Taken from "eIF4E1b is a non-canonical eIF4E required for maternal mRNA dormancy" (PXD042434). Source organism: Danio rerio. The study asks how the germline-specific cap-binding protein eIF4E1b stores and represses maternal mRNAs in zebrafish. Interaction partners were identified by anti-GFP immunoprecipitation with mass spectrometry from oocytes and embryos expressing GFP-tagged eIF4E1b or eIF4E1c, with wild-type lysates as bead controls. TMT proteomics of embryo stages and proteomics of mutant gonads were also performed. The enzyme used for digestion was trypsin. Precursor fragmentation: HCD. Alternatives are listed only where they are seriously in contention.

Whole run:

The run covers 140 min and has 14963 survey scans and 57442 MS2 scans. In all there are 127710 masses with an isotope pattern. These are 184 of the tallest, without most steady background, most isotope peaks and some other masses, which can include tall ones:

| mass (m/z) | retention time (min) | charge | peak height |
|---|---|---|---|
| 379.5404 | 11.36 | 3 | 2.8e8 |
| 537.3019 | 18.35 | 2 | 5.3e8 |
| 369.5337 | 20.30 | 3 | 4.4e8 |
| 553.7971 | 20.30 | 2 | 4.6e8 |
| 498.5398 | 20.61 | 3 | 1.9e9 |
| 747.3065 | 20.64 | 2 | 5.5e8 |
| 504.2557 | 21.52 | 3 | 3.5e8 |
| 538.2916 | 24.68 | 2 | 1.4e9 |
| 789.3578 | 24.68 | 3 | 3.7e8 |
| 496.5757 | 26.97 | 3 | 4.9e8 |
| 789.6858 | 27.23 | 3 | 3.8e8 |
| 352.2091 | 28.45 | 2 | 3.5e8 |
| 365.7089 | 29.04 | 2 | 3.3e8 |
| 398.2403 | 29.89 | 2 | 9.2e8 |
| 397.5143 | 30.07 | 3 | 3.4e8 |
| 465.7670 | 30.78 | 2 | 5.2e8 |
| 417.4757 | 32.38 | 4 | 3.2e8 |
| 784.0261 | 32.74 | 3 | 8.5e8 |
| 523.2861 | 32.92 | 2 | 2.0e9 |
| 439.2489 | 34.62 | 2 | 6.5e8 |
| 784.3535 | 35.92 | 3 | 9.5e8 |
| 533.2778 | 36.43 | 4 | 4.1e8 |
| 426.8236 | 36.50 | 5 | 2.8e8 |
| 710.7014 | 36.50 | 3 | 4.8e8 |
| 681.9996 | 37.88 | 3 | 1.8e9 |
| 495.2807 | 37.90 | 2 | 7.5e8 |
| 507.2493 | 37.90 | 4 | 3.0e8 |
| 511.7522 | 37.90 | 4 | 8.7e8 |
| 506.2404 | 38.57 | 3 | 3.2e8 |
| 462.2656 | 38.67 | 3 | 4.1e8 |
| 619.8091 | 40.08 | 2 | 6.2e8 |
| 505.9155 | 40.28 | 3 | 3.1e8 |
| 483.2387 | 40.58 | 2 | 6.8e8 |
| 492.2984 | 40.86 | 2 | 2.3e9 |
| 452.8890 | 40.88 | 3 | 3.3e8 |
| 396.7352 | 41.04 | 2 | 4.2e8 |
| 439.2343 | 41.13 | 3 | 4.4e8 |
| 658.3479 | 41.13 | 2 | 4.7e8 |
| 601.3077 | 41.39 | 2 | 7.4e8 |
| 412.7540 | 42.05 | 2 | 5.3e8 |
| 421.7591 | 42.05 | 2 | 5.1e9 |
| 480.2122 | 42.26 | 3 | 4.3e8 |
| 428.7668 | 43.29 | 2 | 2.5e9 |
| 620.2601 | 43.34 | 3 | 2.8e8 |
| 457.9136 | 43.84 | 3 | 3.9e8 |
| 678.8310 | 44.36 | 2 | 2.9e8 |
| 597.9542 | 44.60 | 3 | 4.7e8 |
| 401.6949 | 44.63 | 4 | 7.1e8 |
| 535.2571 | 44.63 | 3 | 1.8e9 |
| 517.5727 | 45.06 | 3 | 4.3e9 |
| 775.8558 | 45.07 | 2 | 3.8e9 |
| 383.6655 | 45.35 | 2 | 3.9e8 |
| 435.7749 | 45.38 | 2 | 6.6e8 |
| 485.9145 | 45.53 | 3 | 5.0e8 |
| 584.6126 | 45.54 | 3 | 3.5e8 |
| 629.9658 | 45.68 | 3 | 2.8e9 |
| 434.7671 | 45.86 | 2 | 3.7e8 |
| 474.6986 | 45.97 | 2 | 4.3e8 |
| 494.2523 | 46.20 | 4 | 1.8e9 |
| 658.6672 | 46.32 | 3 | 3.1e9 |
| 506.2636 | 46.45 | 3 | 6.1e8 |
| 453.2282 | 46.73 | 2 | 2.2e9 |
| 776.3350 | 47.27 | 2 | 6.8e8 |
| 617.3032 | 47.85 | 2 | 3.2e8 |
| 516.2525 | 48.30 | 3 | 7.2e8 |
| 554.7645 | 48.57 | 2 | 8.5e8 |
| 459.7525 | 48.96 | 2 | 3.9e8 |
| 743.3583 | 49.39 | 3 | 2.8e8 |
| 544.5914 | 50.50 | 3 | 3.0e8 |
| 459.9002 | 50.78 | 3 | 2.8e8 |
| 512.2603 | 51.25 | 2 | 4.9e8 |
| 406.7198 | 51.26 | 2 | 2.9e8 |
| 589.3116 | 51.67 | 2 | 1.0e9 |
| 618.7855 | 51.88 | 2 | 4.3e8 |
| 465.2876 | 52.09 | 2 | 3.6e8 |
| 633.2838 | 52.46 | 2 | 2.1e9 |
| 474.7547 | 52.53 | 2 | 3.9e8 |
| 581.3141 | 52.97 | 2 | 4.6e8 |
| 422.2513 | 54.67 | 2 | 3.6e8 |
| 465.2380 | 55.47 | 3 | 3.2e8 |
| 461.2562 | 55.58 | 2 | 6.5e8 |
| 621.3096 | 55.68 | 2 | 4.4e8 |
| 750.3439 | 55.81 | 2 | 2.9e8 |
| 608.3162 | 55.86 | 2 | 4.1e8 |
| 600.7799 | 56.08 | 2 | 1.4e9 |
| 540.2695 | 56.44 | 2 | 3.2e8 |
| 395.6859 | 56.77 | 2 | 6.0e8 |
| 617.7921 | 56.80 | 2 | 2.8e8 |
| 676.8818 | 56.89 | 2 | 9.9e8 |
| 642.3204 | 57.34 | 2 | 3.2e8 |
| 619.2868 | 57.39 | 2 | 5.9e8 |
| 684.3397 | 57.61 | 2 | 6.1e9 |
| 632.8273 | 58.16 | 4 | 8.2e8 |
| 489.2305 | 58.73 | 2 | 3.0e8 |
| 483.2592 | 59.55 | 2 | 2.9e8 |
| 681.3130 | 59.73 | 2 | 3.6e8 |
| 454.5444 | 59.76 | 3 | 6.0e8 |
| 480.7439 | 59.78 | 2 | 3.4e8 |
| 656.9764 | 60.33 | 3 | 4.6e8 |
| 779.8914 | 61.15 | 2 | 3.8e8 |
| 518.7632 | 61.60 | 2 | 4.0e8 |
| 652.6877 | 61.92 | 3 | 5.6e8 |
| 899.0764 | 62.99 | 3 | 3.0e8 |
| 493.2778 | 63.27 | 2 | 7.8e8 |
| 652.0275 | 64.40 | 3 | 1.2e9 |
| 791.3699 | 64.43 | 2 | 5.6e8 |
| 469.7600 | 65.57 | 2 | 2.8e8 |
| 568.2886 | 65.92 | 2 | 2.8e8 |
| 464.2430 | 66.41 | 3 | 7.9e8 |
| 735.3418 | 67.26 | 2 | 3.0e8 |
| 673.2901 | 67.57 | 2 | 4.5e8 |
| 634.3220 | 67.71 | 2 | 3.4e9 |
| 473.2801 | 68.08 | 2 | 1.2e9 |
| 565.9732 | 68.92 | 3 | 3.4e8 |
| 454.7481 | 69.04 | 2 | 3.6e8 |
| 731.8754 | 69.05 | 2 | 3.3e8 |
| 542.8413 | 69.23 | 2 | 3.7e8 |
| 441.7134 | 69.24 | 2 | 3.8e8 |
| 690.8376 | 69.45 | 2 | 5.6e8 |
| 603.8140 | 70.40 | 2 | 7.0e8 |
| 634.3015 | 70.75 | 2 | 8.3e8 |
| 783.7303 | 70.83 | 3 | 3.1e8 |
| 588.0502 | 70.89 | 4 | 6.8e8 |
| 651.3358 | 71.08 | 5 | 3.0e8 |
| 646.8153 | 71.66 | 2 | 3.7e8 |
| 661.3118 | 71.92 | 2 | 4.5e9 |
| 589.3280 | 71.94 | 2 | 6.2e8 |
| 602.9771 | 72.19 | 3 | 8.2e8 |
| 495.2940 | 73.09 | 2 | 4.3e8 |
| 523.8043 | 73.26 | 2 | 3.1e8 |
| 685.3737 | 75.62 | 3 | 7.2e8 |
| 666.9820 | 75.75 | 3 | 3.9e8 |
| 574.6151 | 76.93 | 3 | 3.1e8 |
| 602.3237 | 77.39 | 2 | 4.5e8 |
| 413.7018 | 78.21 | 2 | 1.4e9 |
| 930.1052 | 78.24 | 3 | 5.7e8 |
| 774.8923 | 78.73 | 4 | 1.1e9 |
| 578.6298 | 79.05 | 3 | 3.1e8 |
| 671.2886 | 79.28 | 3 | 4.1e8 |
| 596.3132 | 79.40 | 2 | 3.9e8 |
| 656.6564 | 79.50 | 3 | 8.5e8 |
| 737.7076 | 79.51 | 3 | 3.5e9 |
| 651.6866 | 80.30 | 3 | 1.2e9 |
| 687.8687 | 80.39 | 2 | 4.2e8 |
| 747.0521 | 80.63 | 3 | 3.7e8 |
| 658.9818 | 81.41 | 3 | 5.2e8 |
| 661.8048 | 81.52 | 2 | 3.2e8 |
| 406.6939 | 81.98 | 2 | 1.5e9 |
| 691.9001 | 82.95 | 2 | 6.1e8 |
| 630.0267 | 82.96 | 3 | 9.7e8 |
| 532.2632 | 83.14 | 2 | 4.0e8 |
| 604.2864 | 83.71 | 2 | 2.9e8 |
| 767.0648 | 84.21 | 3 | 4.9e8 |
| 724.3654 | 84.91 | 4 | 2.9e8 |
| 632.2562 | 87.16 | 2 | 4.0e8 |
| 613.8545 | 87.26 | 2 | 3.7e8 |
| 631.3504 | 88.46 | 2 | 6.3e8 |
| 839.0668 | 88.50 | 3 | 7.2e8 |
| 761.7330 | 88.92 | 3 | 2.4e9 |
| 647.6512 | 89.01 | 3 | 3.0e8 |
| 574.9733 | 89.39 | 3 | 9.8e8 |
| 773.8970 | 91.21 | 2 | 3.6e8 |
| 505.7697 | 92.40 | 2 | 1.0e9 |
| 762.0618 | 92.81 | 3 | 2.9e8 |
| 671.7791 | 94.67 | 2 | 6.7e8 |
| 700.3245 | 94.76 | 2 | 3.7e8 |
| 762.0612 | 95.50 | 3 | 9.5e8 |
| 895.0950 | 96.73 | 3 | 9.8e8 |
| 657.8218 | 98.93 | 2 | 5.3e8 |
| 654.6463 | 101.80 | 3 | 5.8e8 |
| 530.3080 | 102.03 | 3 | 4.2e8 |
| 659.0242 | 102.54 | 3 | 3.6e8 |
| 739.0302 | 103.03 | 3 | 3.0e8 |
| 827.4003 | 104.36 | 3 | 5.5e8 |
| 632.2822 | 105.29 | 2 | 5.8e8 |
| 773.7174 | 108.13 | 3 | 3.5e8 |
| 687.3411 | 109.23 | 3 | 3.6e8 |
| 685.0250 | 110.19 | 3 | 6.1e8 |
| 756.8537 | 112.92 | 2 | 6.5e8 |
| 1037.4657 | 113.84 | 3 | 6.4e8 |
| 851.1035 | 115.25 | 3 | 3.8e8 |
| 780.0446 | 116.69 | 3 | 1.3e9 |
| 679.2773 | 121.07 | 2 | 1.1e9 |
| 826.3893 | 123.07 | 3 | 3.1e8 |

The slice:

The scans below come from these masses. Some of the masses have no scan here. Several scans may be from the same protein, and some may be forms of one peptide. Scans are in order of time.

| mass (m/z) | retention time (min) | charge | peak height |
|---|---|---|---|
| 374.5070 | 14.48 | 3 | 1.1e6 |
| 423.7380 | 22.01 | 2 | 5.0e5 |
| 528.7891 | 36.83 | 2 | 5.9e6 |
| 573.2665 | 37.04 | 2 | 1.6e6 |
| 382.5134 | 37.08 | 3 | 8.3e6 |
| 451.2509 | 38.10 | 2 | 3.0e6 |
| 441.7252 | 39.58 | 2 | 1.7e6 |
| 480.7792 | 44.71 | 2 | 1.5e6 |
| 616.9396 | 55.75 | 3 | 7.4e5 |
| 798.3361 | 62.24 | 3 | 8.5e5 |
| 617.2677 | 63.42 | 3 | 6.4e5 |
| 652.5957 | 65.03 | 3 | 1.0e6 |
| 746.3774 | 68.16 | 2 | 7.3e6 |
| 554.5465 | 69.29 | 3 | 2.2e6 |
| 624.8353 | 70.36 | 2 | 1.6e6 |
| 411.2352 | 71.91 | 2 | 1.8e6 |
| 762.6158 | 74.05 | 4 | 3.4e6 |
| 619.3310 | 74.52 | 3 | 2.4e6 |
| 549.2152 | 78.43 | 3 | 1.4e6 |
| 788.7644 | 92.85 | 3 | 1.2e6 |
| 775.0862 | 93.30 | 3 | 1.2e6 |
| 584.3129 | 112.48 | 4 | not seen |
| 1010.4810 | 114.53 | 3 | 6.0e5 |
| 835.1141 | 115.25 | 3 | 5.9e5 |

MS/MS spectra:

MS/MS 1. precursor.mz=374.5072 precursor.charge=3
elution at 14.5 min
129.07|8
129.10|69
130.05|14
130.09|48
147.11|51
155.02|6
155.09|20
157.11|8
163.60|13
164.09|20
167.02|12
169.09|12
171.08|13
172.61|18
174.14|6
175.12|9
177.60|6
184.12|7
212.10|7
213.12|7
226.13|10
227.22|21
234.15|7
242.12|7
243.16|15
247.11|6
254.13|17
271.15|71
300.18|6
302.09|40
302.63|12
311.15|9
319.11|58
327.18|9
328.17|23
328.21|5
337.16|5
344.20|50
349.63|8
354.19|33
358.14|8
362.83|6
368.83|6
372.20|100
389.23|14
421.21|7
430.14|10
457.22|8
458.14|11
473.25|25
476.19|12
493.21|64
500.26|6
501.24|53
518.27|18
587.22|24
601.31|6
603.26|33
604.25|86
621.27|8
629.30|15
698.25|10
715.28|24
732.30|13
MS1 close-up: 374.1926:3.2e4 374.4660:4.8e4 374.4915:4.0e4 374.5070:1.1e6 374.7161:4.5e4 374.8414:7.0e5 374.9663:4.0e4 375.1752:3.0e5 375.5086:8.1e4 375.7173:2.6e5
Assigned peaks: no assignments
Matches: not identified

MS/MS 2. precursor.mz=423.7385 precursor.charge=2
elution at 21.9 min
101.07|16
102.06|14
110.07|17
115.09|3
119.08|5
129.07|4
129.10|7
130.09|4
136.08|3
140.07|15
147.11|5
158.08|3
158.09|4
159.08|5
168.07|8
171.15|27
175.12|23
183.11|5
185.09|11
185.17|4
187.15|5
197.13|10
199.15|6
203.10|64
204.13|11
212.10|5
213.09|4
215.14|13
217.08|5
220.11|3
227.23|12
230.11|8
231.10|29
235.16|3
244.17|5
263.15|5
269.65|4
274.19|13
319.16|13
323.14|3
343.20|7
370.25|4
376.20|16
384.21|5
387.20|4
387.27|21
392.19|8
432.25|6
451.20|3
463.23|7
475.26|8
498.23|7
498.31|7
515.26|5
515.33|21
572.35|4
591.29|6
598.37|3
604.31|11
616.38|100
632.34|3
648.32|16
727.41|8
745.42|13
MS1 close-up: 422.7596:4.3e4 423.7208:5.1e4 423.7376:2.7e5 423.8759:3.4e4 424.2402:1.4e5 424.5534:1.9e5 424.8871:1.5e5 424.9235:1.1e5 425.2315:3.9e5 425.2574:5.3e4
Assigned peaks: 175.12 -> y1; 274.19 -> y2; 387.27 -> y3; 515.33 -> y4; 616.38 -> y5; 745.42 -> y6; 231.10 -> b2; 158.09 -> y1-NH3; 370.25 -> y3-NH3; 498.31 -> y4-NH3; 598.37 -> y5-H2O; 727.41 -> y6-H2O; 213.09 -> b2-H2O; 203.10 -> a2; 212.10 -> internal-TQ-H2O; 230.11 -> internal-TQ; 343.20 -> internal-TQL; 101.07 -> Q immonium; 102.06 -> E immonium
Matches:
1. TETQLVR (very strong, 99%)

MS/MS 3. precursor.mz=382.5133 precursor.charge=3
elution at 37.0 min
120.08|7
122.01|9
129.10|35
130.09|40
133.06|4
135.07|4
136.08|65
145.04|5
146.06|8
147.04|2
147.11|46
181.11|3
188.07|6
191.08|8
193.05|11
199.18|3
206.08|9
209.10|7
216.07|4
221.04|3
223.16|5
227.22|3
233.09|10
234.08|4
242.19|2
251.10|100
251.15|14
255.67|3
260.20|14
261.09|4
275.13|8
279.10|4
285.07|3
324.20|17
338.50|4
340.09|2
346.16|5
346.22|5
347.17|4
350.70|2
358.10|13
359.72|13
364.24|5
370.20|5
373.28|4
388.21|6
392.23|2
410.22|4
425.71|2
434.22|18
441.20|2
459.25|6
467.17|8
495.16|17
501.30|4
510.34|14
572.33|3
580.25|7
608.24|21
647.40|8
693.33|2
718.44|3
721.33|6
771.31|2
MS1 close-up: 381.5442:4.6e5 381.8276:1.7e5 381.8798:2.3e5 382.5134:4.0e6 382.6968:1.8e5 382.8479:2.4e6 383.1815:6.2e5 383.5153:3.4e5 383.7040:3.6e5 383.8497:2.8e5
Assigned peaks: 147.11 -> y1; 260.20 -> y2; 373.28 -> y3; 510.34 -> y4; 255.67 -> y4++; 647.40 -> y5; 324.20 -> y5++; 718.44 -> y6; 359.72 -> y6++; 434.22 -> y7++; 279.10 -> b2; 129.10 -> y1-H2O; 130.09 -> y1-NH3; 242.19 -> y2-H2O; 425.71 -> y7-NH3++; 261.09 -> b2-H2O; 251.10 -> a2; 181.11 -> internal-AH-CO; 193.05 -> internal-C[+45.9877]A-CO; 209.10 -> internal-AH; 221.04 -> internal-C[+45.9877]A; 223.16 -> internal-HL-CO; 251.15 -> internal-HL; 275.13 -> internal-HH; 346.16 -> internal-AHH; 358.10 -> internal-C[+45.9877]AH; 364.24 -> internal-HLI; 388.21 -> internal-HHL; 459.25 -> internal-AHHL; 495.16 -> internal-C[+45.9877]AHH; 501.30 -> internal-HHLI; 136.08 -> Y immonium
Matches:
1. DYC[+45.9877]AHHLIK (strong, 90%)

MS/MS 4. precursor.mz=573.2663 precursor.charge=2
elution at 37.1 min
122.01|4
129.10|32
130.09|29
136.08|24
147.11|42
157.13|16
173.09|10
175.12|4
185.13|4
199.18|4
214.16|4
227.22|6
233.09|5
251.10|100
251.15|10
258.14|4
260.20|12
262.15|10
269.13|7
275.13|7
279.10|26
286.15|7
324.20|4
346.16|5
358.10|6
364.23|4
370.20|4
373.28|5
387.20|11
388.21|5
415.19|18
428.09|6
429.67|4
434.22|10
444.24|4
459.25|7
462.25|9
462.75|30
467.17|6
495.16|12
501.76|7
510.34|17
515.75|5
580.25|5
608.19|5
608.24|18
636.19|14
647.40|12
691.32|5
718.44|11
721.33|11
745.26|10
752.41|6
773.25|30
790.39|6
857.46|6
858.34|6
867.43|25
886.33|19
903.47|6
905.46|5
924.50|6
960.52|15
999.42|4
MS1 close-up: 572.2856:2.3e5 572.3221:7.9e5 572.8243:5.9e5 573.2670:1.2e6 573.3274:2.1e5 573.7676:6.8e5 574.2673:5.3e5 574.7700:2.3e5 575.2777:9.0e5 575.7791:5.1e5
Same neutral mass as scan 3, at another charge and at about the same time. Recurring here: scan 3's y1, y2, y3, y4, y5, y5++, y6 and y7++.
Assigned peaks: 147.11 -> y1; 260.20 -> y2; 373.28 -> y3; 510.34 -> y4; 647.40 -> y5; 324.20 -> y5++; 718.44 -> y6; 867.43 -> y7; 434.22 -> y7++; 515.75 -> y8++; 279.10 -> b2; 428.09 -> b3; 636.19 -> b5; 773.25 -> b6; 886.33 -> b7; 999.42 -> b8; 129.10 -> y1-H2O; 130.09 -> y1-NH3; 251.10 -> a2; 608.19 -> a5; 745.26 -> a6; 858.34 -> a7; 251.15 -> internal-HL; 275.13 -> internal-HH; 346.16 -> internal-AHH; 358.10 -> internal-C[+45.9877]AH; 364.23 -> internal-HLI; 388.21 -> internal-HHL; 459.25 -> internal-AHHL; 495.16 -> internal-C[+45.9877]AHH; 136.08 -> Y immonium
Matches:
1. DYC[+45.9877]AHHLIK (strong, 90%)

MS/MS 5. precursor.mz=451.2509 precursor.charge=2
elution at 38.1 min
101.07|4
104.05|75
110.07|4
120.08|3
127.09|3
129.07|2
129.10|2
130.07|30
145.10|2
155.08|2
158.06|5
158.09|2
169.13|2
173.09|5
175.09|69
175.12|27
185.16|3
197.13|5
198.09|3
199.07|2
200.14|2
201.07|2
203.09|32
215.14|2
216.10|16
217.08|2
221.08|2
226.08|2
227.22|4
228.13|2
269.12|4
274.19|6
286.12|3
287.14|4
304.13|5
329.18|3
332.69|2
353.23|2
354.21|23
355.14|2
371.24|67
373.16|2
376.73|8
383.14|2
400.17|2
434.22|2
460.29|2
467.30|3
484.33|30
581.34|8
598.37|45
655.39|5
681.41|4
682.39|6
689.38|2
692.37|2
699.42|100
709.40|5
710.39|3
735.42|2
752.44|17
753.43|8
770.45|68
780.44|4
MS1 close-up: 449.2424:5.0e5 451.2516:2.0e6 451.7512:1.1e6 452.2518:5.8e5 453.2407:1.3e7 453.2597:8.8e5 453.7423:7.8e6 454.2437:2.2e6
Assigned peaks: 175.12 -> y1; 274.19 -> y2; 371.24 -> y3; 484.33 -> y4; 598.37 -> y5; 699.42 -> y6; 770.45 -> y7; 203.09 -> b2; 304.13 -> b3; 158.09 -> y1-NH3; 353.23 -> y3-H2O; 354.21 -> y3-NH3; 467.30 -> y4-NH3; 581.34 -> y5-NH3; 681.41 -> y6-H2O; 682.39 -> y6-NH3; 752.44 -> y7-H2O; 753.43 -> y7-NH3; 376.73 -> y7-H2O++; 286.12 -> b3-H2O; 400.17 -> b4-H2O; 175.09 -> a2; 145.10 -> internal-AT-CO; 155.08 -> internal-AT-H2O; 169.13 -> internal-PV-CO; 173.09 -> internal-AT; 197.13 -> internal-PV; 198.09 -> internal-TN-H2O; 200.14 -> internal-NL-CO; 216.10 -> internal-TN; 228.13 -> internal-NL; 269.12 -> internal-ATN-H2O; 287.14 -> internal-ATN; 329.18 -> internal-TNL; 104.05 -> M immonium
Matches:
1. MATNLPVR (very strong, 99%)

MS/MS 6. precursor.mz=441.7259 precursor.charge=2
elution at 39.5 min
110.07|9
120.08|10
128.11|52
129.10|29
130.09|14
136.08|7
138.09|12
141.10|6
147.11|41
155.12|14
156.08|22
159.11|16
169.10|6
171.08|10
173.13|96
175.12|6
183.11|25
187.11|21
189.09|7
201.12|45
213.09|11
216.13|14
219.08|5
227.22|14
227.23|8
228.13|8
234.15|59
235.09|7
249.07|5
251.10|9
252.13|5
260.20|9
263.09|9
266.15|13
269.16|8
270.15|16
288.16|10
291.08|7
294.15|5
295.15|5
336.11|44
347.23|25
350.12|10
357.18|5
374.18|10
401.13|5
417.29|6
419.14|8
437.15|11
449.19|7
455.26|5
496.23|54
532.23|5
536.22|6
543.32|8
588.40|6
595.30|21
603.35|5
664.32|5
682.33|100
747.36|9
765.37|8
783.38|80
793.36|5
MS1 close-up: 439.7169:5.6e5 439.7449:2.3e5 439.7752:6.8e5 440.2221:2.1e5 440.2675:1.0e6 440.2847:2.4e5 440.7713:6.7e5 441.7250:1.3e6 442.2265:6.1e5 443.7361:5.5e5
Assigned peaks: 147.11 -> y1; 234.15 -> y2; 347.23 -> y3; 496.23 -> y4; 595.30 -> y5; 682.33 -> y6; 783.38 -> y7; 201.12 -> b2; 288.16 -> b3; 536.22 -> b5; 129.10 -> y1-H2O; 130.09 -> y1-NH3; 216.13 -> y2-H2O; 664.32 -> y6-H2O; 765.37 -> y7-H2O; 183.11 -> b2-H2O; 270.15 -> b3-H2O; 173.13 -> a2; 159.11 -> internal-SV-CO; 169.10 -> internal-SV-H2O; 171.08 -> internal-TS-H2O; 187.11 -> internal-SV; 189.09 -> internal-TS; 235.09 -> internal-C[+45.9877]L-CO; 249.07 -> internal-VC[+45.9877]; 263.09 -> internal-C[+45.9877]L; 336.11 -> internal-SVC[+45.9877]; 350.12 -> internal-C[+45.9877]LS; 437.15 -> internal-TSVC[+45.9877]; 449.19 -> internal-SVC[+45.9877]L
Matches:
1. VTSVC[+45.9877]LSK (strong, 90%)

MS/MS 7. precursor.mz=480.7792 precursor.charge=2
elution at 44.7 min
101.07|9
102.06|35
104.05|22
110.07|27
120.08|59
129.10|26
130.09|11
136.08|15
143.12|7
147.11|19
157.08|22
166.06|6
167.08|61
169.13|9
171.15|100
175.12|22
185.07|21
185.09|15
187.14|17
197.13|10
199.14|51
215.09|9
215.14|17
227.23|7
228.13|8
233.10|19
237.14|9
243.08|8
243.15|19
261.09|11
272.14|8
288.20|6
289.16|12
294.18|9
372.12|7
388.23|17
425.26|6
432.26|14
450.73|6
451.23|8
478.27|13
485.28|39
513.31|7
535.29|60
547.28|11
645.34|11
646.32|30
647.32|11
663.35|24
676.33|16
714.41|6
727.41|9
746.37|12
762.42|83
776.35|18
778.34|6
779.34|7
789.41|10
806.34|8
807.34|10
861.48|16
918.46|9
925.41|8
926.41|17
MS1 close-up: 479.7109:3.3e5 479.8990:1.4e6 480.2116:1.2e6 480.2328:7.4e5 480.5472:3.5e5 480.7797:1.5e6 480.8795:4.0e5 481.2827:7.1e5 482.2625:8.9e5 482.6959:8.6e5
Assigned peaks: 147.11 -> y1; 294.18 -> y2; 478.27 -> y4; 535.29 -> y5; 663.35 -> y6; 762.42 -> y7; 861.48 -> y8; 199.14 -> b2; 129.10 -> y1-H2O; 130.09 -> y1-NH3; 645.34 -> y6-H2O; 646.32 -> y6-NH3; 171.15 -> a2; 167.08 -> internal-PS-H2O; 185.09 -> internal-PS; 228.13 -> internal-VQ; 101.07 -> Q immonium; 120.08 -> F immonium
Matches:
1. VVVQGPSFK (very strong, 99%)

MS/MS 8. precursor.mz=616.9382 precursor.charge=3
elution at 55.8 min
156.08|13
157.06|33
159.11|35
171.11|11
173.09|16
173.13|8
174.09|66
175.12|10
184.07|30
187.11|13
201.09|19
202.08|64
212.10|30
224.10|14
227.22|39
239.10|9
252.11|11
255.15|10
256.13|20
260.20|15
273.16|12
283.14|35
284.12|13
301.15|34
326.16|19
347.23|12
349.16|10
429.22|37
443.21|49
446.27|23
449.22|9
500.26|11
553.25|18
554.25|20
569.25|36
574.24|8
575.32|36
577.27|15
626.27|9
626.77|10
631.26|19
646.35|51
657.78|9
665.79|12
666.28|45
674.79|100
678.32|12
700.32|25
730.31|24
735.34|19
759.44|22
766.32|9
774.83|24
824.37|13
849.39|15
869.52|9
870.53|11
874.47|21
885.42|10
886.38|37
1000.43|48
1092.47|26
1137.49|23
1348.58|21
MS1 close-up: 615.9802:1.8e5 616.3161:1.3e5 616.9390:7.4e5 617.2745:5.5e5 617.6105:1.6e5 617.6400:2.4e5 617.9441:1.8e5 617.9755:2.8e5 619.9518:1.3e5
Assigned peaks: 260.20 -> y2; 347.23 -> y3; 553.25 -> y5; 700.32 -> y6; 886.38 -> y8; 1000.43 -> y9; 1137.49 -> y10; 569.25 -> y10++; 626.27 -> y11++; 1348.58 -> y12; 674.79 -> y12++; 774.83 -> y14++; 824.37 -> y15++; 202.08 -> b2; 301.15 -> b3; 849.39 -> b8; 665.79 -> y12-H2O++; 666.28 -> y12-NH3++; 730.31 -> y13-H2O++; 766.32 -> y14-NH3++; 184.07 -> b2-H2O; 283.14 -> b3-H2O; 284.12 -> b3-NH3; 174.09 -> a2; 273.16 -> a3; 159.11 -> internal-SV-CO; 171.11 -> internal-VA; 173.09 -> internal-AE-CO; 187.11 -> internal-SV; 201.09 -> internal-AE; 212.10 -> internal-PN; 252.11 -> internal-NH; 349.16 -> internal-PNH; 626.77 -> y11++ M+1
Matches:
1. NSVAEPNHNGEFGC[+45.9877]SLK (strong, 90%)
Probably mixed in: RYEQTGNQDLAEALSR/3 at m/z 617.64, with 175.12 -> y1; 446.27 -> y4; 449.22 -> b3; 575.32 -> y5; 577.27 -> b4; 646.35 -> y6; 678.32 -> b5; 735.34 -> b6; 759.44 -> y7; 874.47 -> y8; 1092.47 -> b9

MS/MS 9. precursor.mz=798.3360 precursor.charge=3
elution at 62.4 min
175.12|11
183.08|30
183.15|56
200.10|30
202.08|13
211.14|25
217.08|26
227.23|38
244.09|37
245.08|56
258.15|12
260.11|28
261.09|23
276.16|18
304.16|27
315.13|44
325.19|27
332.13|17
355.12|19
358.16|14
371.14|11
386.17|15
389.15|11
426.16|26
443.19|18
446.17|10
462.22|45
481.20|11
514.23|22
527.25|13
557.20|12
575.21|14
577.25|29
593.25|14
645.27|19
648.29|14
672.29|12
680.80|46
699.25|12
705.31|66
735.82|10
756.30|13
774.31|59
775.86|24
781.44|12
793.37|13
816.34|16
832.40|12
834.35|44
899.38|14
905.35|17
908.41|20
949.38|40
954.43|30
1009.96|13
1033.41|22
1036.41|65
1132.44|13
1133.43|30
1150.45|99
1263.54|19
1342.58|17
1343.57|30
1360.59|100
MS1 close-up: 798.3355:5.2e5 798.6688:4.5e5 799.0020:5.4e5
Assigned peaks: 276.16 -> y2; 462.22 -> y4; 577.25 -> y5; 648.29 -> y6; 705.31 -> y7; 834.35 -> y8; 949.38 -> y9; 1036.41 -> y10; 1150.45 -> y11; 1263.54 -> y12; 1360.59 -> y13; 680.80 -> y13++; 200.10 -> b2; 315.13 -> b3; 443.19 -> b5; 514.23 -> b6; 645.27 -> b7; 774.31 -> b8; 905.35 -> b9; 1033.41 -> b10; 258.15 -> y2-H2O; 816.34 -> y8-H2O; 1132.44 -> y11-H2O; 1133.43 -> y11-NH3; 1342.58 -> y13-H2O; 1343.57 -> y13-NH3; 672.29 -> y13-NH3++; 735.82 -> y14-H2O++; 183.08 -> b2-NH3; 355.12 -> b4-NH3; 426.16 -> b5-NH3; 756.30 -> b8-H2O; 183.15 -> internal-PL-CO; 202.08 -> internal-NS; 211.14 -> internal-PL; 217.08 -> internal-DE-CO; 244.09 -> internal-QD; 245.08 -> internal-DE; 260.11 -> internal-MQ; 261.09 -> internal-ME; 325.19 -> internal-PLN; 332.13 -> internal-AME; 371.14 -> internal-EMQ-H2O; 389.15 -> internal-EMQ; 527.25 -> internal-PLNSD
Matches:
1. AQDGAAMEMQPLNSDEGADGEEK (very strong, 99%)

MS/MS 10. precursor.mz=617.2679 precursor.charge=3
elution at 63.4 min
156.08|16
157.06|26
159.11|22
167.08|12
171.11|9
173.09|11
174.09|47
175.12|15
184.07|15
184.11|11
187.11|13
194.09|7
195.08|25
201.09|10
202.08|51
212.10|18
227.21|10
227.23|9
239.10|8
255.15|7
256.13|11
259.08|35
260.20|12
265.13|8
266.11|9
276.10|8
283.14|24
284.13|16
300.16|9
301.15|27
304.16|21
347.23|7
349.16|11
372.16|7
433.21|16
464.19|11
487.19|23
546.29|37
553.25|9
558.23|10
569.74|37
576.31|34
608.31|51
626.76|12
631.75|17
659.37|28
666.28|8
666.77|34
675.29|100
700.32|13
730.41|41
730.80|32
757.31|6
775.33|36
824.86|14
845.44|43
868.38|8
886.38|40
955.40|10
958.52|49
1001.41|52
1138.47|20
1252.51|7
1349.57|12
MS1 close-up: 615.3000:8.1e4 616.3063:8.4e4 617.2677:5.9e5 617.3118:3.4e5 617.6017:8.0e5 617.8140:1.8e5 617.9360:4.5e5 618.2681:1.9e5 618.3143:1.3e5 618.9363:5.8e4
Compared with scan 8, the neutral mass is about 0.99 Da heavier. The peaks in common include scan 8's b2, b3, y2, y3, y5, y6 and y8. Shifted by that mass, divided by the ion's charge: that scan's y9 to 1001.41, y10 to 1138.47, y10++ to 569.74, y11++ to 626.76, y12 to 1349.57.
Assigned peaks: 260.20 -> y2; 347.23 -> y3; 553.25 -> y5; 700.32 -> y6; 886.38 -> y8; 1001.41 -> y9; 1138.47 -> y10; 569.74 -> y10++; 1252.51 -> y11; 626.76 -> y11++; 1349.57 -> y12; 675.29 -> y12++; 775.33 -> y14++; 824.86 -> y15++; 868.38 -> y16++; 202.08 -> b2; 301.15 -> b3; 666.28 -> y12-H2O++; 666.77 -> y12-NH3++; 730.80 -> y13-H2O++; 184.07 -> b2-H2O; 283.14 -> b3-H2O; 284.13 -> b3-NH3; 174.09 -> a2; 159.11 -> internal-SV-CO; 171.11 -> internal-VA; 173.09 -> internal-AE-CO; 184.11 -> internal-PN-CO; 187.11 -> internal-SV; 201.09 -> internal-AE; 212.10 -> internal-PN; 300.16 -> internal-VAE; 349.16 -> internal-PNH; 464.19 -> internal-PNHN[+0.9840]
Matches:
1. NSVAEPNHN[+0.9840]GEFGC[+45.9877]SLK (strong, 90%)

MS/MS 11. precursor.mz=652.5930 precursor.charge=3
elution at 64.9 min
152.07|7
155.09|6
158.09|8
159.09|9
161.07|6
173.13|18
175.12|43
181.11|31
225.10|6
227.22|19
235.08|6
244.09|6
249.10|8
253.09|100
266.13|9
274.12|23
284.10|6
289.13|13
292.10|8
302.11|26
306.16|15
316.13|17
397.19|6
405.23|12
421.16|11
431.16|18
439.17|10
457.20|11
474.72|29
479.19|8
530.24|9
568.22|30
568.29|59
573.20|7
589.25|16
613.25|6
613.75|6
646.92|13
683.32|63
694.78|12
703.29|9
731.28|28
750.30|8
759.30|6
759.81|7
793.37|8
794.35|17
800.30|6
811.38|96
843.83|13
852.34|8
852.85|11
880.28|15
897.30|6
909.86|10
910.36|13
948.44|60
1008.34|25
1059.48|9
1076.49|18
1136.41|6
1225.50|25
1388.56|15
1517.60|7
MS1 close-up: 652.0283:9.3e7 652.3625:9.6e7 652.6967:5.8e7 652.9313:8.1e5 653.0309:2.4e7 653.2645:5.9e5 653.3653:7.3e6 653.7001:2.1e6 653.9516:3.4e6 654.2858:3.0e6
Assigned peaks: 175.12 -> y1; 306.16 -> y2; 405.23 -> y3; 568.29 -> y4; 683.32 -> y5; 811.38 -> y6; 948.44 -> y7; 474.72 -> y7++; 1076.49 -> y8; 1225.50 -> y9; 613.25 -> y9++; 1388.56 -> y10; 694.78 -> y10++; 1517.60 -> y11; 759.30 -> y11++; 852.34 -> y12++; 909.86 -> y13++; 253.09 -> b2; 439.17 -> b3; 568.22 -> b4; 731.28 -> b5; 880.28 -> b6; 1008.34 -> b7; 573.20 -> b8++; 158.09 -> y1-NH3; 289.13 -> y2-NH3; 793.37 -> y6-H2O; 794.35 -> y6-NH3; 397.19 -> y6-H2O++; 1059.48 -> y8-NH3; 530.24 -> y8-NH3++; 750.30 -> y11-H2O++; 843.83 -> y12-NH3++; 235.08 -> b2-H2O; 421.16 -> b3-H2O; 225.10 -> a2; 703.29 -> a5; 646.92 -> parent-NH3+++; 244.09 -> internal-QD; 266.13 -> internal-QH; 274.12 -> internal-DW-CO; 302.11 -> internal-DW; 316.13 -> internal-WE; 431.16 -> internal-DWE; 479.19 -> internal-WEY; 159.09 -> W immonium; 613.75 -> y9++ M+1; 759.81 -> y11++ M+1; 852.85 -> y12++ M+1; 910.36 -> y13++ M+1
Matches:
1. HDWEYC[+45.9877]QHQDYVMR (strong, 90%)

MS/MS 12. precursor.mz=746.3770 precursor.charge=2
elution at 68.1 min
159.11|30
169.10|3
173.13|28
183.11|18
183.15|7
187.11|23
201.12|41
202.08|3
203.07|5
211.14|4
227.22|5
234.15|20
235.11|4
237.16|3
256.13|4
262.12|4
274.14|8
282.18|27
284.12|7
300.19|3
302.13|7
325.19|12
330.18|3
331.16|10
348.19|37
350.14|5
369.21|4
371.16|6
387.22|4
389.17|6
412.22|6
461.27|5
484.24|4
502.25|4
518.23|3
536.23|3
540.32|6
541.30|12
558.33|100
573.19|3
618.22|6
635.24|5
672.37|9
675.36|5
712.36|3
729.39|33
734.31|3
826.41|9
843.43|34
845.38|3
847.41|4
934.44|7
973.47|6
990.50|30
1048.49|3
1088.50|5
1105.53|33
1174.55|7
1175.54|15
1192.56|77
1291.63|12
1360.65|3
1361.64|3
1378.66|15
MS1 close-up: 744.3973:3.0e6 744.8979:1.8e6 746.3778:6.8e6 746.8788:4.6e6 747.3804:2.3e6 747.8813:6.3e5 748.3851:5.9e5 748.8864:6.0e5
Assigned peaks: 234.15 -> y2; 348.19 -> y3; 461.27 -> y4; 558.33 -> y5; 672.37 -> y6; 729.39 -> y7; 843.43 -> y8; 990.50 -> y9; 1105.53 -> y10; 1192.56 -> y11; 1291.63 -> y12; 1378.66 -> y13; 201.12 -> b2; 300.19 -> b3; 387.22 -> b4; 502.25 -> b5; 934.44 -> b9; 330.18 -> y3-H2O; 331.16 -> y3-NH3; 540.32 -> y5-H2O; 541.30 -> y5-NH3; 712.36 -> y7-NH3; 826.41 -> y8-NH3; 973.47 -> y9-NH3; 1088.50 -> y10-NH3; 1174.55 -> y11-H2O; 1175.54 -> y11-NH3; 1360.65 -> y13-H2O; 1361.64 -> y13-NH3; 183.11 -> b2-H2O; 282.18 -> b3-H2O; 369.21 -> b4-H2O; 484.24 -> b5-H2O; 173.13 -> a2; 159.11 -> internal-SV-CO; 169.10 -> internal-SV-H2O; 183.15 -> internal-PI-CO; 187.11 -> internal-SV; 202.08 -> internal-NS; 203.07 -> internal-SD; 211.14 -> internal-PI; 256.13 -> internal-SVS-H2O; 262.12 -> internal-FN; 274.14 -> internal-SVS; 284.12 -> internal-VSD-H2O; 302.13 -> internal-VSD; 325.19 -> internal-NPI; 350.14 -> internal-SDF; 389.17 -> internal-SVSD; 412.22 -> internal-PINS
Matches:
1. ISVSDFNGNPINSK (very strong, 99%)

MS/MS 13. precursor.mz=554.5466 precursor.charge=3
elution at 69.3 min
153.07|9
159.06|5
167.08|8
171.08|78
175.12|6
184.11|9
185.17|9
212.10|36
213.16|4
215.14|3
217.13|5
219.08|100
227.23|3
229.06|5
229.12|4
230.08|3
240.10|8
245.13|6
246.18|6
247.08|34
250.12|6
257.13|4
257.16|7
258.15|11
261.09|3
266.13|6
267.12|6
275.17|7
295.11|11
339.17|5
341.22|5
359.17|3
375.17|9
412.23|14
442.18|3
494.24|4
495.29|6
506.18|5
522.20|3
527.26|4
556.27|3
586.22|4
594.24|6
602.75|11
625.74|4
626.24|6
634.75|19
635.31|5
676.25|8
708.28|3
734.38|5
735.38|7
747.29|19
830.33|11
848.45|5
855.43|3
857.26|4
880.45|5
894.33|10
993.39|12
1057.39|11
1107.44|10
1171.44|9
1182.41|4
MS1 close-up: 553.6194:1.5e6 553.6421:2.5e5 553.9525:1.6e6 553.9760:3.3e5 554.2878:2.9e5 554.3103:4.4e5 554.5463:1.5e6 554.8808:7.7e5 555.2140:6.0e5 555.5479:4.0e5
Assigned peaks: 275.17 -> y2; 412.23 -> y3; 527.26 -> y4; 676.25 -> y5; 747.29 -> y6; 894.33 -> y7; 1057.39 -> y8; 1171.44 -> y9; 586.22 -> y9++; 634.75 -> y10++; 708.28 -> y11++; 247.08 -> b2; 257.16 -> y2-H2O; 258.15 -> y2-NH3; 830.33 -> y7-CH4SO; 993.39 -> y8-CH4SO; 1107.44 -> y9-CH4SO; 602.75 -> y10-CH4SO++; 625.74 -> y10-H2O++; 626.24 -> y10-NH3++; 229.06 -> b2-H2O; 219.08 -> a2; 184.11 -> internal-PN-CO; 212.10 -> internal-PN; 217.13 -> internal-FP-CO; 245.13 -> internal-FP; 266.13 -> internal-HQ; 359.17 -> internal-FPN; 375.17 -> internal-PNY
Matches:
1. DMFPNYM[+15.9949]AC[+45.9877]DHQK (strong, 90%)

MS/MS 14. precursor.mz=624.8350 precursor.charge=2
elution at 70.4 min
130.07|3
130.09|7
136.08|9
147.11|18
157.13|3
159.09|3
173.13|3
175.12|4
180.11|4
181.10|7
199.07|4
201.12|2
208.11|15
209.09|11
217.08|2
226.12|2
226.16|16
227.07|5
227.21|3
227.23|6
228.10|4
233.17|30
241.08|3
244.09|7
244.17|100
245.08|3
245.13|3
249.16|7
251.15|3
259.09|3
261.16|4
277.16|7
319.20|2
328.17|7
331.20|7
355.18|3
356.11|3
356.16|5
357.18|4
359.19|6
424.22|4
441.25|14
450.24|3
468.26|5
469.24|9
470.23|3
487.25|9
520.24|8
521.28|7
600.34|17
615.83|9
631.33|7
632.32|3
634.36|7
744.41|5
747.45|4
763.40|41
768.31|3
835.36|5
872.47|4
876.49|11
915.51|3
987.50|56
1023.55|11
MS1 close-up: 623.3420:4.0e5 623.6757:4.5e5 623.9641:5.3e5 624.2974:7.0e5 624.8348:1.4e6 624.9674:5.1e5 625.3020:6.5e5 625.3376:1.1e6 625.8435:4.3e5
Assigned peaks: 147.11 -> y1; 244.17 -> y2; 359.19 -> y3; 487.25 -> y4; 600.34 -> y5; 763.40 -> y6; 876.49 -> y7; 1023.55 -> y8; 226.12 -> b2; 130.09 -> y1-NH3; 226.16 -> y2-H2O; 470.23 -> y4-NH3; 208.11 -> b2-H2O; 209.09 -> b2-NH3; 355.18 -> b3-H2O; 356.16 -> b3-NH3; 468.26 -> b4-H2O; 469.24 -> b4-NH3; 631.33 -> b5-H2O; 632.32 -> b5-NH3; 744.41 -> b6-H2O; 872.47 -> b7-H2O; 987.50 -> b8-H2O; 615.83 -> parent-H2O++; 233.17 -> internal-FI-CO; 244.09 -> internal-QD; 245.13 -> internal-PF; 249.16 -> internal-IY-CO; 261.16 -> internal-FI; 277.16 -> internal-IY; 357.18 -> internal-IQD; 424.22 -> internal-FIY; 520.24 -> internal-YIQD; 521.28 -> internal-PFIY; 634.36 -> internal-PFIYI; 136.08 -> Y immonium
Matches:
1. QPFIYIQDPK (very strong, 99%)

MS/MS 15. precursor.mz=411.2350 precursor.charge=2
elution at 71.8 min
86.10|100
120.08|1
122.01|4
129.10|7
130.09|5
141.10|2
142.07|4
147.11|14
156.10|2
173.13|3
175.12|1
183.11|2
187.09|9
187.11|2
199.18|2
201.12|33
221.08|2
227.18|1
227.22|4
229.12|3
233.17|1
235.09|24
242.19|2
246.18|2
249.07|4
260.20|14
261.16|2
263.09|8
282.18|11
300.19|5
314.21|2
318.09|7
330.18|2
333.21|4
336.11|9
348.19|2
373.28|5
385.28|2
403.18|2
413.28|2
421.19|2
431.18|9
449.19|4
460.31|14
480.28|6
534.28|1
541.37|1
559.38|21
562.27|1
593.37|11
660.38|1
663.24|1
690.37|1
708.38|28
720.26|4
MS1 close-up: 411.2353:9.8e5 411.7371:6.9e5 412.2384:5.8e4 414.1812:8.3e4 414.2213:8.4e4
Assigned peaks: 147.11 -> y1; 260.20 -> y2; 373.28 -> y3; 460.31 -> y4; 559.38 -> y5; 708.38 -> y6; 263.09 -> b2; 449.19 -> b4; 562.27 -> b5; 129.10 -> y1-H2O; 130.09 -> y1-NH3; 242.19 -> y2-H2O; 541.37 -> y5-H2O; 690.37 -> y6-H2O; 431.18 -> b4-H2O; 235.09 -> a2; 421.19 -> a4; 534.28 -> a5; 173.13 -> internal-SL-CO; 183.11 -> internal-SL-H2O; 187.11 -> internal-VS; 199.18 -> internal-LL-CO; 201.12 -> internal-SL; 221.08 -> internal-C[+45.9877]V-CO; 227.18 -> internal-LL; 249.07 -> internal-C[+45.9877]V; 282.18 -> internal-VSL-H2O; 300.19 -> internal-VSL; 314.21 -> internal-SLL; 318.09 -> internal-C[+45.9877]VS-H2O; 336.11 -> internal-C[+45.9877]VS; 413.28 -> internal-VSLL; 86.10 -> L/I immonium
Matches:
1. LC[+45.9877]VSLLK (strong, 90%)

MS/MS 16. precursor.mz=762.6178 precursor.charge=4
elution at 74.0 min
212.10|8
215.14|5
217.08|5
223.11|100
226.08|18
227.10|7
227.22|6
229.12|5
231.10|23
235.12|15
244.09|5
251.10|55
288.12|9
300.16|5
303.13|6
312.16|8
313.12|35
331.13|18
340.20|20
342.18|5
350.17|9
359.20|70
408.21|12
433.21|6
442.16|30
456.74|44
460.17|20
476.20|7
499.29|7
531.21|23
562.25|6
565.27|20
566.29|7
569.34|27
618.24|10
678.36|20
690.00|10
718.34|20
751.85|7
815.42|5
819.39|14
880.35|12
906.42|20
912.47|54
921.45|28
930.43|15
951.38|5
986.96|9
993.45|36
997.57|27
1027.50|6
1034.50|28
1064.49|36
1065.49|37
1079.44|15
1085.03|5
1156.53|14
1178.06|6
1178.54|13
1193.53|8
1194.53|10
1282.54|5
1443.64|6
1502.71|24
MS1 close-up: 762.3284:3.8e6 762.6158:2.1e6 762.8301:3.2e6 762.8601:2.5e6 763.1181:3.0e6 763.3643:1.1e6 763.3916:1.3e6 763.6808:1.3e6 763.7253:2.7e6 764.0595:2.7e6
Assigned peaks: 565.27 -> y5; 678.36 -> y6; 815.42 -> y7; 408.21 -> y7++; 912.47 -> y8; 456.74 -> y8++; 1027.50 -> y9; 1502.71 -> y13; 751.85 -> y13++; 921.45 -> y16++; 1034.50 -> y18++; 690.00 -> y18+++; 1085.03 -> y19++; 1178.06 -> y21++; 251.10 -> b2; 350.17 -> b3; 433.21 -> b4-H2O; 562.25 -> b5-H2O; 223.11 -> a2; 288.12 -> internal-DAT; 300.16 -> internal-IDA; 340.20 -> internal-PNK
Matches:
1. SYVTEIDATPEPNKPSQYDPHLGFGER (strong, 90%)

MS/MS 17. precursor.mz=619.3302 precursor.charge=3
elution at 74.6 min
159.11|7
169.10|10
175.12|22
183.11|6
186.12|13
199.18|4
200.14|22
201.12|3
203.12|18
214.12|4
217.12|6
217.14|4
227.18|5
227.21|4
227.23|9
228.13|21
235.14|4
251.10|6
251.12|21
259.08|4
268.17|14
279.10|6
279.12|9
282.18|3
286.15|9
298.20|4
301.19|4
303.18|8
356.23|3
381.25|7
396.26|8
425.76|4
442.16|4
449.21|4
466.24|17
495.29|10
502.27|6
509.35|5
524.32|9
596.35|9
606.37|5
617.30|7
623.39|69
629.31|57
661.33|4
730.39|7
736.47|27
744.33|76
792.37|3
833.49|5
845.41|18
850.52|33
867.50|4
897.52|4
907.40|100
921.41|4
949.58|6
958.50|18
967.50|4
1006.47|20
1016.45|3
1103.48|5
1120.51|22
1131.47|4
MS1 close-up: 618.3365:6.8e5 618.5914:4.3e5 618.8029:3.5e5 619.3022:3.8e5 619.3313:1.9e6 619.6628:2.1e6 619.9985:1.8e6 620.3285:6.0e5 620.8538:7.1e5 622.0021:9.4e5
Assigned peaks: 175.12 -> y1; 303.18 -> y2; 466.24 -> y3; 629.31 -> y4; 744.33 -> y5; 907.40 -> y6; 1006.47 -> y7; 1120.51 -> y8; 617.30 -> y9++; 228.13 -> b2; 356.23 -> b3; 524.32 -> b5; 623.39 -> b6; 736.47 -> b7; 850.52 -> b8; 425.76 -> b8++; 949.58 -> b9; 286.15 -> y2-NH3; 449.21 -> y3-NH3; 1103.48 -> y8-NH3; 606.37 -> b6-NH3; 833.49 -> b8-NH3; 200.14 -> a2; 169.10 -> internal-PA; 186.12 -> internal-NV-CO; 214.12 -> internal-NV; 251.10 -> internal-YD-CO; 268.17 -> internal-PAV; 279.10 -> internal-YD; 381.25 -> internal-PAVI; 396.26 -> internal-KPAV; 442.16 -> internal-YDY; 495.29 -> internal-PAVIN
Matches:
1. NLKPAVINVYDYYQR (very strong, 99%)

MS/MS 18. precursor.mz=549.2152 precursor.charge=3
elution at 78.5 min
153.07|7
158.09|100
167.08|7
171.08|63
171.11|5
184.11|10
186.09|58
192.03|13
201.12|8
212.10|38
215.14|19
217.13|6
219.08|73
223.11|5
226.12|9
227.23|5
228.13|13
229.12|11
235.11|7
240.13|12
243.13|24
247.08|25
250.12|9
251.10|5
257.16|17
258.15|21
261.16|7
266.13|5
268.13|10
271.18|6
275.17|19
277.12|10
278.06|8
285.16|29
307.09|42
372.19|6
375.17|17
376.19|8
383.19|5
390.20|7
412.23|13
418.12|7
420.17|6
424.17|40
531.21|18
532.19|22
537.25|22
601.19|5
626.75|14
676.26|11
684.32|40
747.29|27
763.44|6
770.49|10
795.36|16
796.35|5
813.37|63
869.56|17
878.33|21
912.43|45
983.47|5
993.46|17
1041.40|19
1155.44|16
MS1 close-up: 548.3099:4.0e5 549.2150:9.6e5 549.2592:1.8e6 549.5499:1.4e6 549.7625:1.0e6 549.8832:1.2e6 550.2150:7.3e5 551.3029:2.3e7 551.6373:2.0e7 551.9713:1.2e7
Against scan 13, the neutral mass is about 15.99 Da lighter. Recurring here: scan 13's b2, y2, y3, y5 and y6. Shifted by that mass, divided by the ion's charge: that scan's y7 to 878.33, y8 to 1041.40, y9 to 1155.44, y10++ to 626.75.
Assigned peaks: 275.17 -> y2; 412.23 -> y3; 676.26 -> y5; 747.29 -> y6; 878.33 -> y7; 1041.40 -> y8; 1155.44 -> y9; 626.75 -> y10++; 247.08 -> b2; 257.16 -> y2-H2O; 258.15 -> y2-NH3; 219.08 -> a2; 375.17 -> internal-PNY
Matches:
1. DMFPNYMAC[+45.9877]DHQK (strong, 90%)

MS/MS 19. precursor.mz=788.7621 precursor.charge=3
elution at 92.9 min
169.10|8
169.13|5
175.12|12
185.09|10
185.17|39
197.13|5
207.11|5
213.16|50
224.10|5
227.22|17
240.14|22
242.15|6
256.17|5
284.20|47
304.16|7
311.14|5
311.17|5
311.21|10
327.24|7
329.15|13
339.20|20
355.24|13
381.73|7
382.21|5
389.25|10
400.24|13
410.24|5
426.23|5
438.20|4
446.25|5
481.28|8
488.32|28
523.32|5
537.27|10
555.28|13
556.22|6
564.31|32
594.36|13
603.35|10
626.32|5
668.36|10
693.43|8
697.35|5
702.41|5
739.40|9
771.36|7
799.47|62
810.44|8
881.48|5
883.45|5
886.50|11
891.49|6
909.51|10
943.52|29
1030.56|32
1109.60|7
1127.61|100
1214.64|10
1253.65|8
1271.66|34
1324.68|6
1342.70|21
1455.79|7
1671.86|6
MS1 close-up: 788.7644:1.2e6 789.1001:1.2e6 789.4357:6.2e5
Assigned peaks: 175.12 -> y1; 389.25 -> y3; 488.32 -> y4; 603.35 -> y5; 702.41 -> y6; 799.47 -> y7; 400.24 -> y7++; 886.50 -> y8; 943.52 -> y9; 1030.56 -> y10; 1127.61 -> y11; 564.31 -> y11++; 1214.64 -> y12; 1271.66 -> y13; 1342.70 -> y14; 1455.79 -> y15; 1671.86 -> y17; 213.16 -> b2; 284.20 -> b3; 355.24 -> b4; 523.32 -> b6; 594.36 -> b7; 693.43 -> b8; 909.51 -> b10; 1109.60 -> y11-H2O; 1253.65 -> y13-H2O; 1324.68 -> y14-H2O; 891.49 -> b10-H2O; 185.17 -> a2; 327.24 -> a4; 169.10 -> internal-AP; 169.13 -> internal-PV-CO; 185.09 -> internal-SP; 197.13 -> internal-PV; 240.14 -> internal-AAP; 242.15 -> internal-AAV; 256.17 -> internal-LAA; 311.17 -> internal-AAPA; 329.15 -> internal-GSPS; 339.20 -> internal-PAAV; 426.23 -> internal-PAAVS; 555.28 -> internal-PAAVSE
Matches:
1. VLAAPAAVSEIAGSPSGSPVDVTIR (very strong, 99%)

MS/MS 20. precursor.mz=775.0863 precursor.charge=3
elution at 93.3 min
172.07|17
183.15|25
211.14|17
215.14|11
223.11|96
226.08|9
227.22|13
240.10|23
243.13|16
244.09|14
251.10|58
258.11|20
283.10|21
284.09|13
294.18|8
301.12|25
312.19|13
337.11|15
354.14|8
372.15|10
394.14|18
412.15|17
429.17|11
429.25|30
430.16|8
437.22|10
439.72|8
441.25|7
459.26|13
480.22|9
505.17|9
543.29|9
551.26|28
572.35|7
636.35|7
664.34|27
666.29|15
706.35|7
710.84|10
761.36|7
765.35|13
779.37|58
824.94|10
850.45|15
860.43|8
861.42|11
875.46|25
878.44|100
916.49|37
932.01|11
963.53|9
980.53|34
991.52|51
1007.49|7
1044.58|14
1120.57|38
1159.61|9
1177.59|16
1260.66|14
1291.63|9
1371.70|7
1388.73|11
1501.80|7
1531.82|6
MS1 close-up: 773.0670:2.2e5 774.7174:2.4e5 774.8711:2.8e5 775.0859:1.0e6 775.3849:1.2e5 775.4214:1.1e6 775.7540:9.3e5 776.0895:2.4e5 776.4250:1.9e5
Assigned peaks: 429.25 -> y4; 543.29 -> y5; 706.35 -> y6; 916.49 -> y8; 1044.58 -> y9; 1159.61 -> y10; 1260.66 -> y11; 1388.73 -> y12; 1501.80 -> y13; 824.94 -> y14++; 875.46 -> y15++; 932.01 -> y16++; 980.53 -> y17++; 251.10 -> b2; 1371.70 -> y12-NH3; 223.11 -> a2; 294.18 -> internal-PLT-H2O; 312.19 -> internal-PLT; 459.26 -> internal-PLTF; 572.35 -> internal-PLTFI
Matches:
1. SYLPLTFIQTDKPLYNPGQK (very strong, 99%)

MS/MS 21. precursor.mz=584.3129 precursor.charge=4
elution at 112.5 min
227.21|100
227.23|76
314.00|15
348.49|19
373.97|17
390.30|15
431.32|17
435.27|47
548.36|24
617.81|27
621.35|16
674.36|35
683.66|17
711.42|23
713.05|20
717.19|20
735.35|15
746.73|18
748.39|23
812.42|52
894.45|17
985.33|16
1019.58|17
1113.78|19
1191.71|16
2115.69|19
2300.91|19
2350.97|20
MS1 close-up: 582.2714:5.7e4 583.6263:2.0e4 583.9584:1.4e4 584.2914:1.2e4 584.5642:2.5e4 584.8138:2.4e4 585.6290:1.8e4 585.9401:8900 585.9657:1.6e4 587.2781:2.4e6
Assigned peaks: no assignments
Matches: unknown

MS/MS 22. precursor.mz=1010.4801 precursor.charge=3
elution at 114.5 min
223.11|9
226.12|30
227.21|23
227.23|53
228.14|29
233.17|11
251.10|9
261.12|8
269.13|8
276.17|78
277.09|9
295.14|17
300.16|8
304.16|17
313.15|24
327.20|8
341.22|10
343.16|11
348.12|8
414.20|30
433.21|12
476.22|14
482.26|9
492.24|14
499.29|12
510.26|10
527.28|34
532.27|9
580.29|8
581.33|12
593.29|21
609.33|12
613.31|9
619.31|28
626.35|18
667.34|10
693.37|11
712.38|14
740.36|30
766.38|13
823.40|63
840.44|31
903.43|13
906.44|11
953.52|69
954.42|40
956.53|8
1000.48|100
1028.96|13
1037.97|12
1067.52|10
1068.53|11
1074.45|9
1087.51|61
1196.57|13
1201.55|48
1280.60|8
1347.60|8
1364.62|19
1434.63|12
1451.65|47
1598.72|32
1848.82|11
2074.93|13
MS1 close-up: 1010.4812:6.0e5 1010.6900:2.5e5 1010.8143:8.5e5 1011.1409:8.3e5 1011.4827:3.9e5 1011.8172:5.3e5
Assigned peaks: 276.17 -> y2; 492.24 -> y4; 593.29 -> y5; 740.36 -> y6; 903.43 -> y7; 1000.48 -> y8; 1087.51 -> y9; 1201.55 -> y10; 1364.62 -> y11; 1451.65 -> y12; 1598.72 -> y13; 1848.82 -> y15; 300.16 -> b3; 414.20 -> b4; 527.28 -> b5; 626.35 -> b6; 1347.60 -> y11-NH3; 1434.63 -> y12-NH3; 1028.96 -> y17-NH3++; 510.26 -> b5-NH3; 609.33 -> b6-NH3; 499.29 -> a5; 223.11 -> internal-SY-CO; 226.12 -> internal-PQ; 228.14 -> internal-LN; 251.10 -> internal-SY; 261.12 -> internal-PY; 295.14 -> internal-PQS-H2O; 313.15 -> internal-PQS; 327.20 -> internal-NLV; 341.22 -> internal-LNL; 343.16 -> internal-DLN; 476.22 -> internal-PQSY
Matches:
1. ADLNLVASATPQSYFSYNSPYFTTDTR (very strong, 99%)

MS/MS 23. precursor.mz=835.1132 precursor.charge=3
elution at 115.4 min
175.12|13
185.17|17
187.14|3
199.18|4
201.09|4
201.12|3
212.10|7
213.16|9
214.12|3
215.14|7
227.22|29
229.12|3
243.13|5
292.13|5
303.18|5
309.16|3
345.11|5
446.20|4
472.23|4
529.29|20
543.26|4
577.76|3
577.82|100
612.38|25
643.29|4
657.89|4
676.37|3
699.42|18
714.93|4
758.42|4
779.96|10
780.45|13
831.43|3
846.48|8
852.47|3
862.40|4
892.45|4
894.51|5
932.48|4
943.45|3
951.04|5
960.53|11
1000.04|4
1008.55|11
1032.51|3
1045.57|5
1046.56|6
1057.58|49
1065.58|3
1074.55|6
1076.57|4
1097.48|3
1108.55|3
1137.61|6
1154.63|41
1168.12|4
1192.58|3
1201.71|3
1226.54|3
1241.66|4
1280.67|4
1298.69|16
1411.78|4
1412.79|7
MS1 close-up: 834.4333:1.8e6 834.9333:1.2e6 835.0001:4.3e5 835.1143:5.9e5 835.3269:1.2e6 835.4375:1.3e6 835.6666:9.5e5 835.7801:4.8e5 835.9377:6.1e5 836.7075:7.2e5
Assigned peaks: 175.12 -> y1; 303.18 -> y2; 612.38 -> y5; 699.42 -> y6; 846.48 -> y7; 960.53 -> y8; 1057.58 -> y9; 529.29 -> y9++; 1154.63 -> y10; 577.82 -> y10++; 1241.66 -> y11; 1298.69 -> y12; 1411.78 -> y13; 213.16 -> b2; 676.37 -> b7; 892.45 -> b9; 1137.61 -> y10-NH3; 1280.67 -> y12-H2O; 1074.55 -> b11-H2O; 185.17 -> a2; 201.12 -> internal-LS; 212.10 -> internal-PN; 292.13 -> internal-SGF; 309.16 -> internal-PPN; 446.20 -> internal-PNFS; 543.26 -> internal-PPNFS
Matches:
1. VLSGFTADTSLLGSPPNFSPLVQR (very strong, 99%)

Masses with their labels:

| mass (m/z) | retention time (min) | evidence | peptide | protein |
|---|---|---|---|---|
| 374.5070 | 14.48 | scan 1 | not assigned | - |
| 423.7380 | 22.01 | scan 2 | TETQLVR | a2m3b |
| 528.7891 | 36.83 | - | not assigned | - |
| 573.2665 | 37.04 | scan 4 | DYC[+45.9877]AHHLIK | ndufb7 |
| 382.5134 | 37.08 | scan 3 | DYC[+45.9877]AHHLIK | ndufb7 |
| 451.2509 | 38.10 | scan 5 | MATNLPVR | a2m3b |
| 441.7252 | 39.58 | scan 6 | VTSVC[+45.9877]LSK | a2m3b |
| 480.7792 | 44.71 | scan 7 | VVVQGPSFK | a2m3b |
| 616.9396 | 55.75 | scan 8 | NSVAEPNHNGEFGC[+45.9877]SLK | atp2b1a |
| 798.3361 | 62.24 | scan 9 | AQDGAAMEMQPLNSDEGADGEEK | atp2b1a |
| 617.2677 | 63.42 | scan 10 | NSVAEPNHN[+0.9840]GEFGC[+45.9877]SLK | atp2b1a |
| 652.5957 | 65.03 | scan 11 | HDWEYC[+45.9877]QHQDYVMR | ndufb7 |
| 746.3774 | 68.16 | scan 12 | ISVSDFNGNPINSK | a2m3b |
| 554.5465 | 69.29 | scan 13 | DMFPNYM[+15.9949]AC[+45.9877]DHQK | ndufb7 |
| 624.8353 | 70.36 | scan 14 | QPFIYIQDPK | a2m3b |
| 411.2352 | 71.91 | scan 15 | LC[+45.9877]VSLLK | a2m3b |
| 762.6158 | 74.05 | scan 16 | SYVTEIDATPEPNKPSQYDPHLGFGER | ndufb7 |
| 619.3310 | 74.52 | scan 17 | NLKPAVINVYDYYQR | a2m3b |
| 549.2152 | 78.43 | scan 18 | DMFPNYMAC[+45.9877]DHQK | ndufb7 |
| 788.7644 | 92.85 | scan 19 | VLAAPAAVSEIAGSPSGSPVDVTIR | a2m3b |
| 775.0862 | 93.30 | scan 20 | SYLPLTFIQTDKPLYNPGQK | a2m3b |
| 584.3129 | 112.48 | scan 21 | not assigned | - |
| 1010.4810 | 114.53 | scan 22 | ADLNLVASATPQSYFSYNSPYFTTDTR | a2m3b |
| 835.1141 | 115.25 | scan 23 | VLSGFTADTSLLGSPPNFSPLVQR | a2m3b |

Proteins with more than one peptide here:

- Scans 2, 5, 6, 7, 12, 14, 15, 17, 19, 20, 22 and 23: 12 peptides of Uncharacterized protein LOC100101650 precursor (a2m3b, F1QIP9). These scans cover residues 65-71, 88-94, 122-130, 141-160, 287-304, 385-398, 436-462, 686-693, 720-744, 1370-1393 and 1428-1442 of its 1455 residues.
- Scans 3, 4, 11, 13, 16 and 18: 4 peptides of NADH dehydrogenase [ubiquinone] 1 beta subcomplex subunit 7 (ndufb7, Q6P6E5). These scans cover residues 8-34, 57-65 and 72-98 of its 120 residues.
- Scans 8, 9 and 10: 2 peptides of Plasma membrane calcium-transporting ATPase 1 isoform X1 (atp2b1a, A0AC58J5Q6). These scans cover residues 11-27 and 327-349 of its 1257 residues.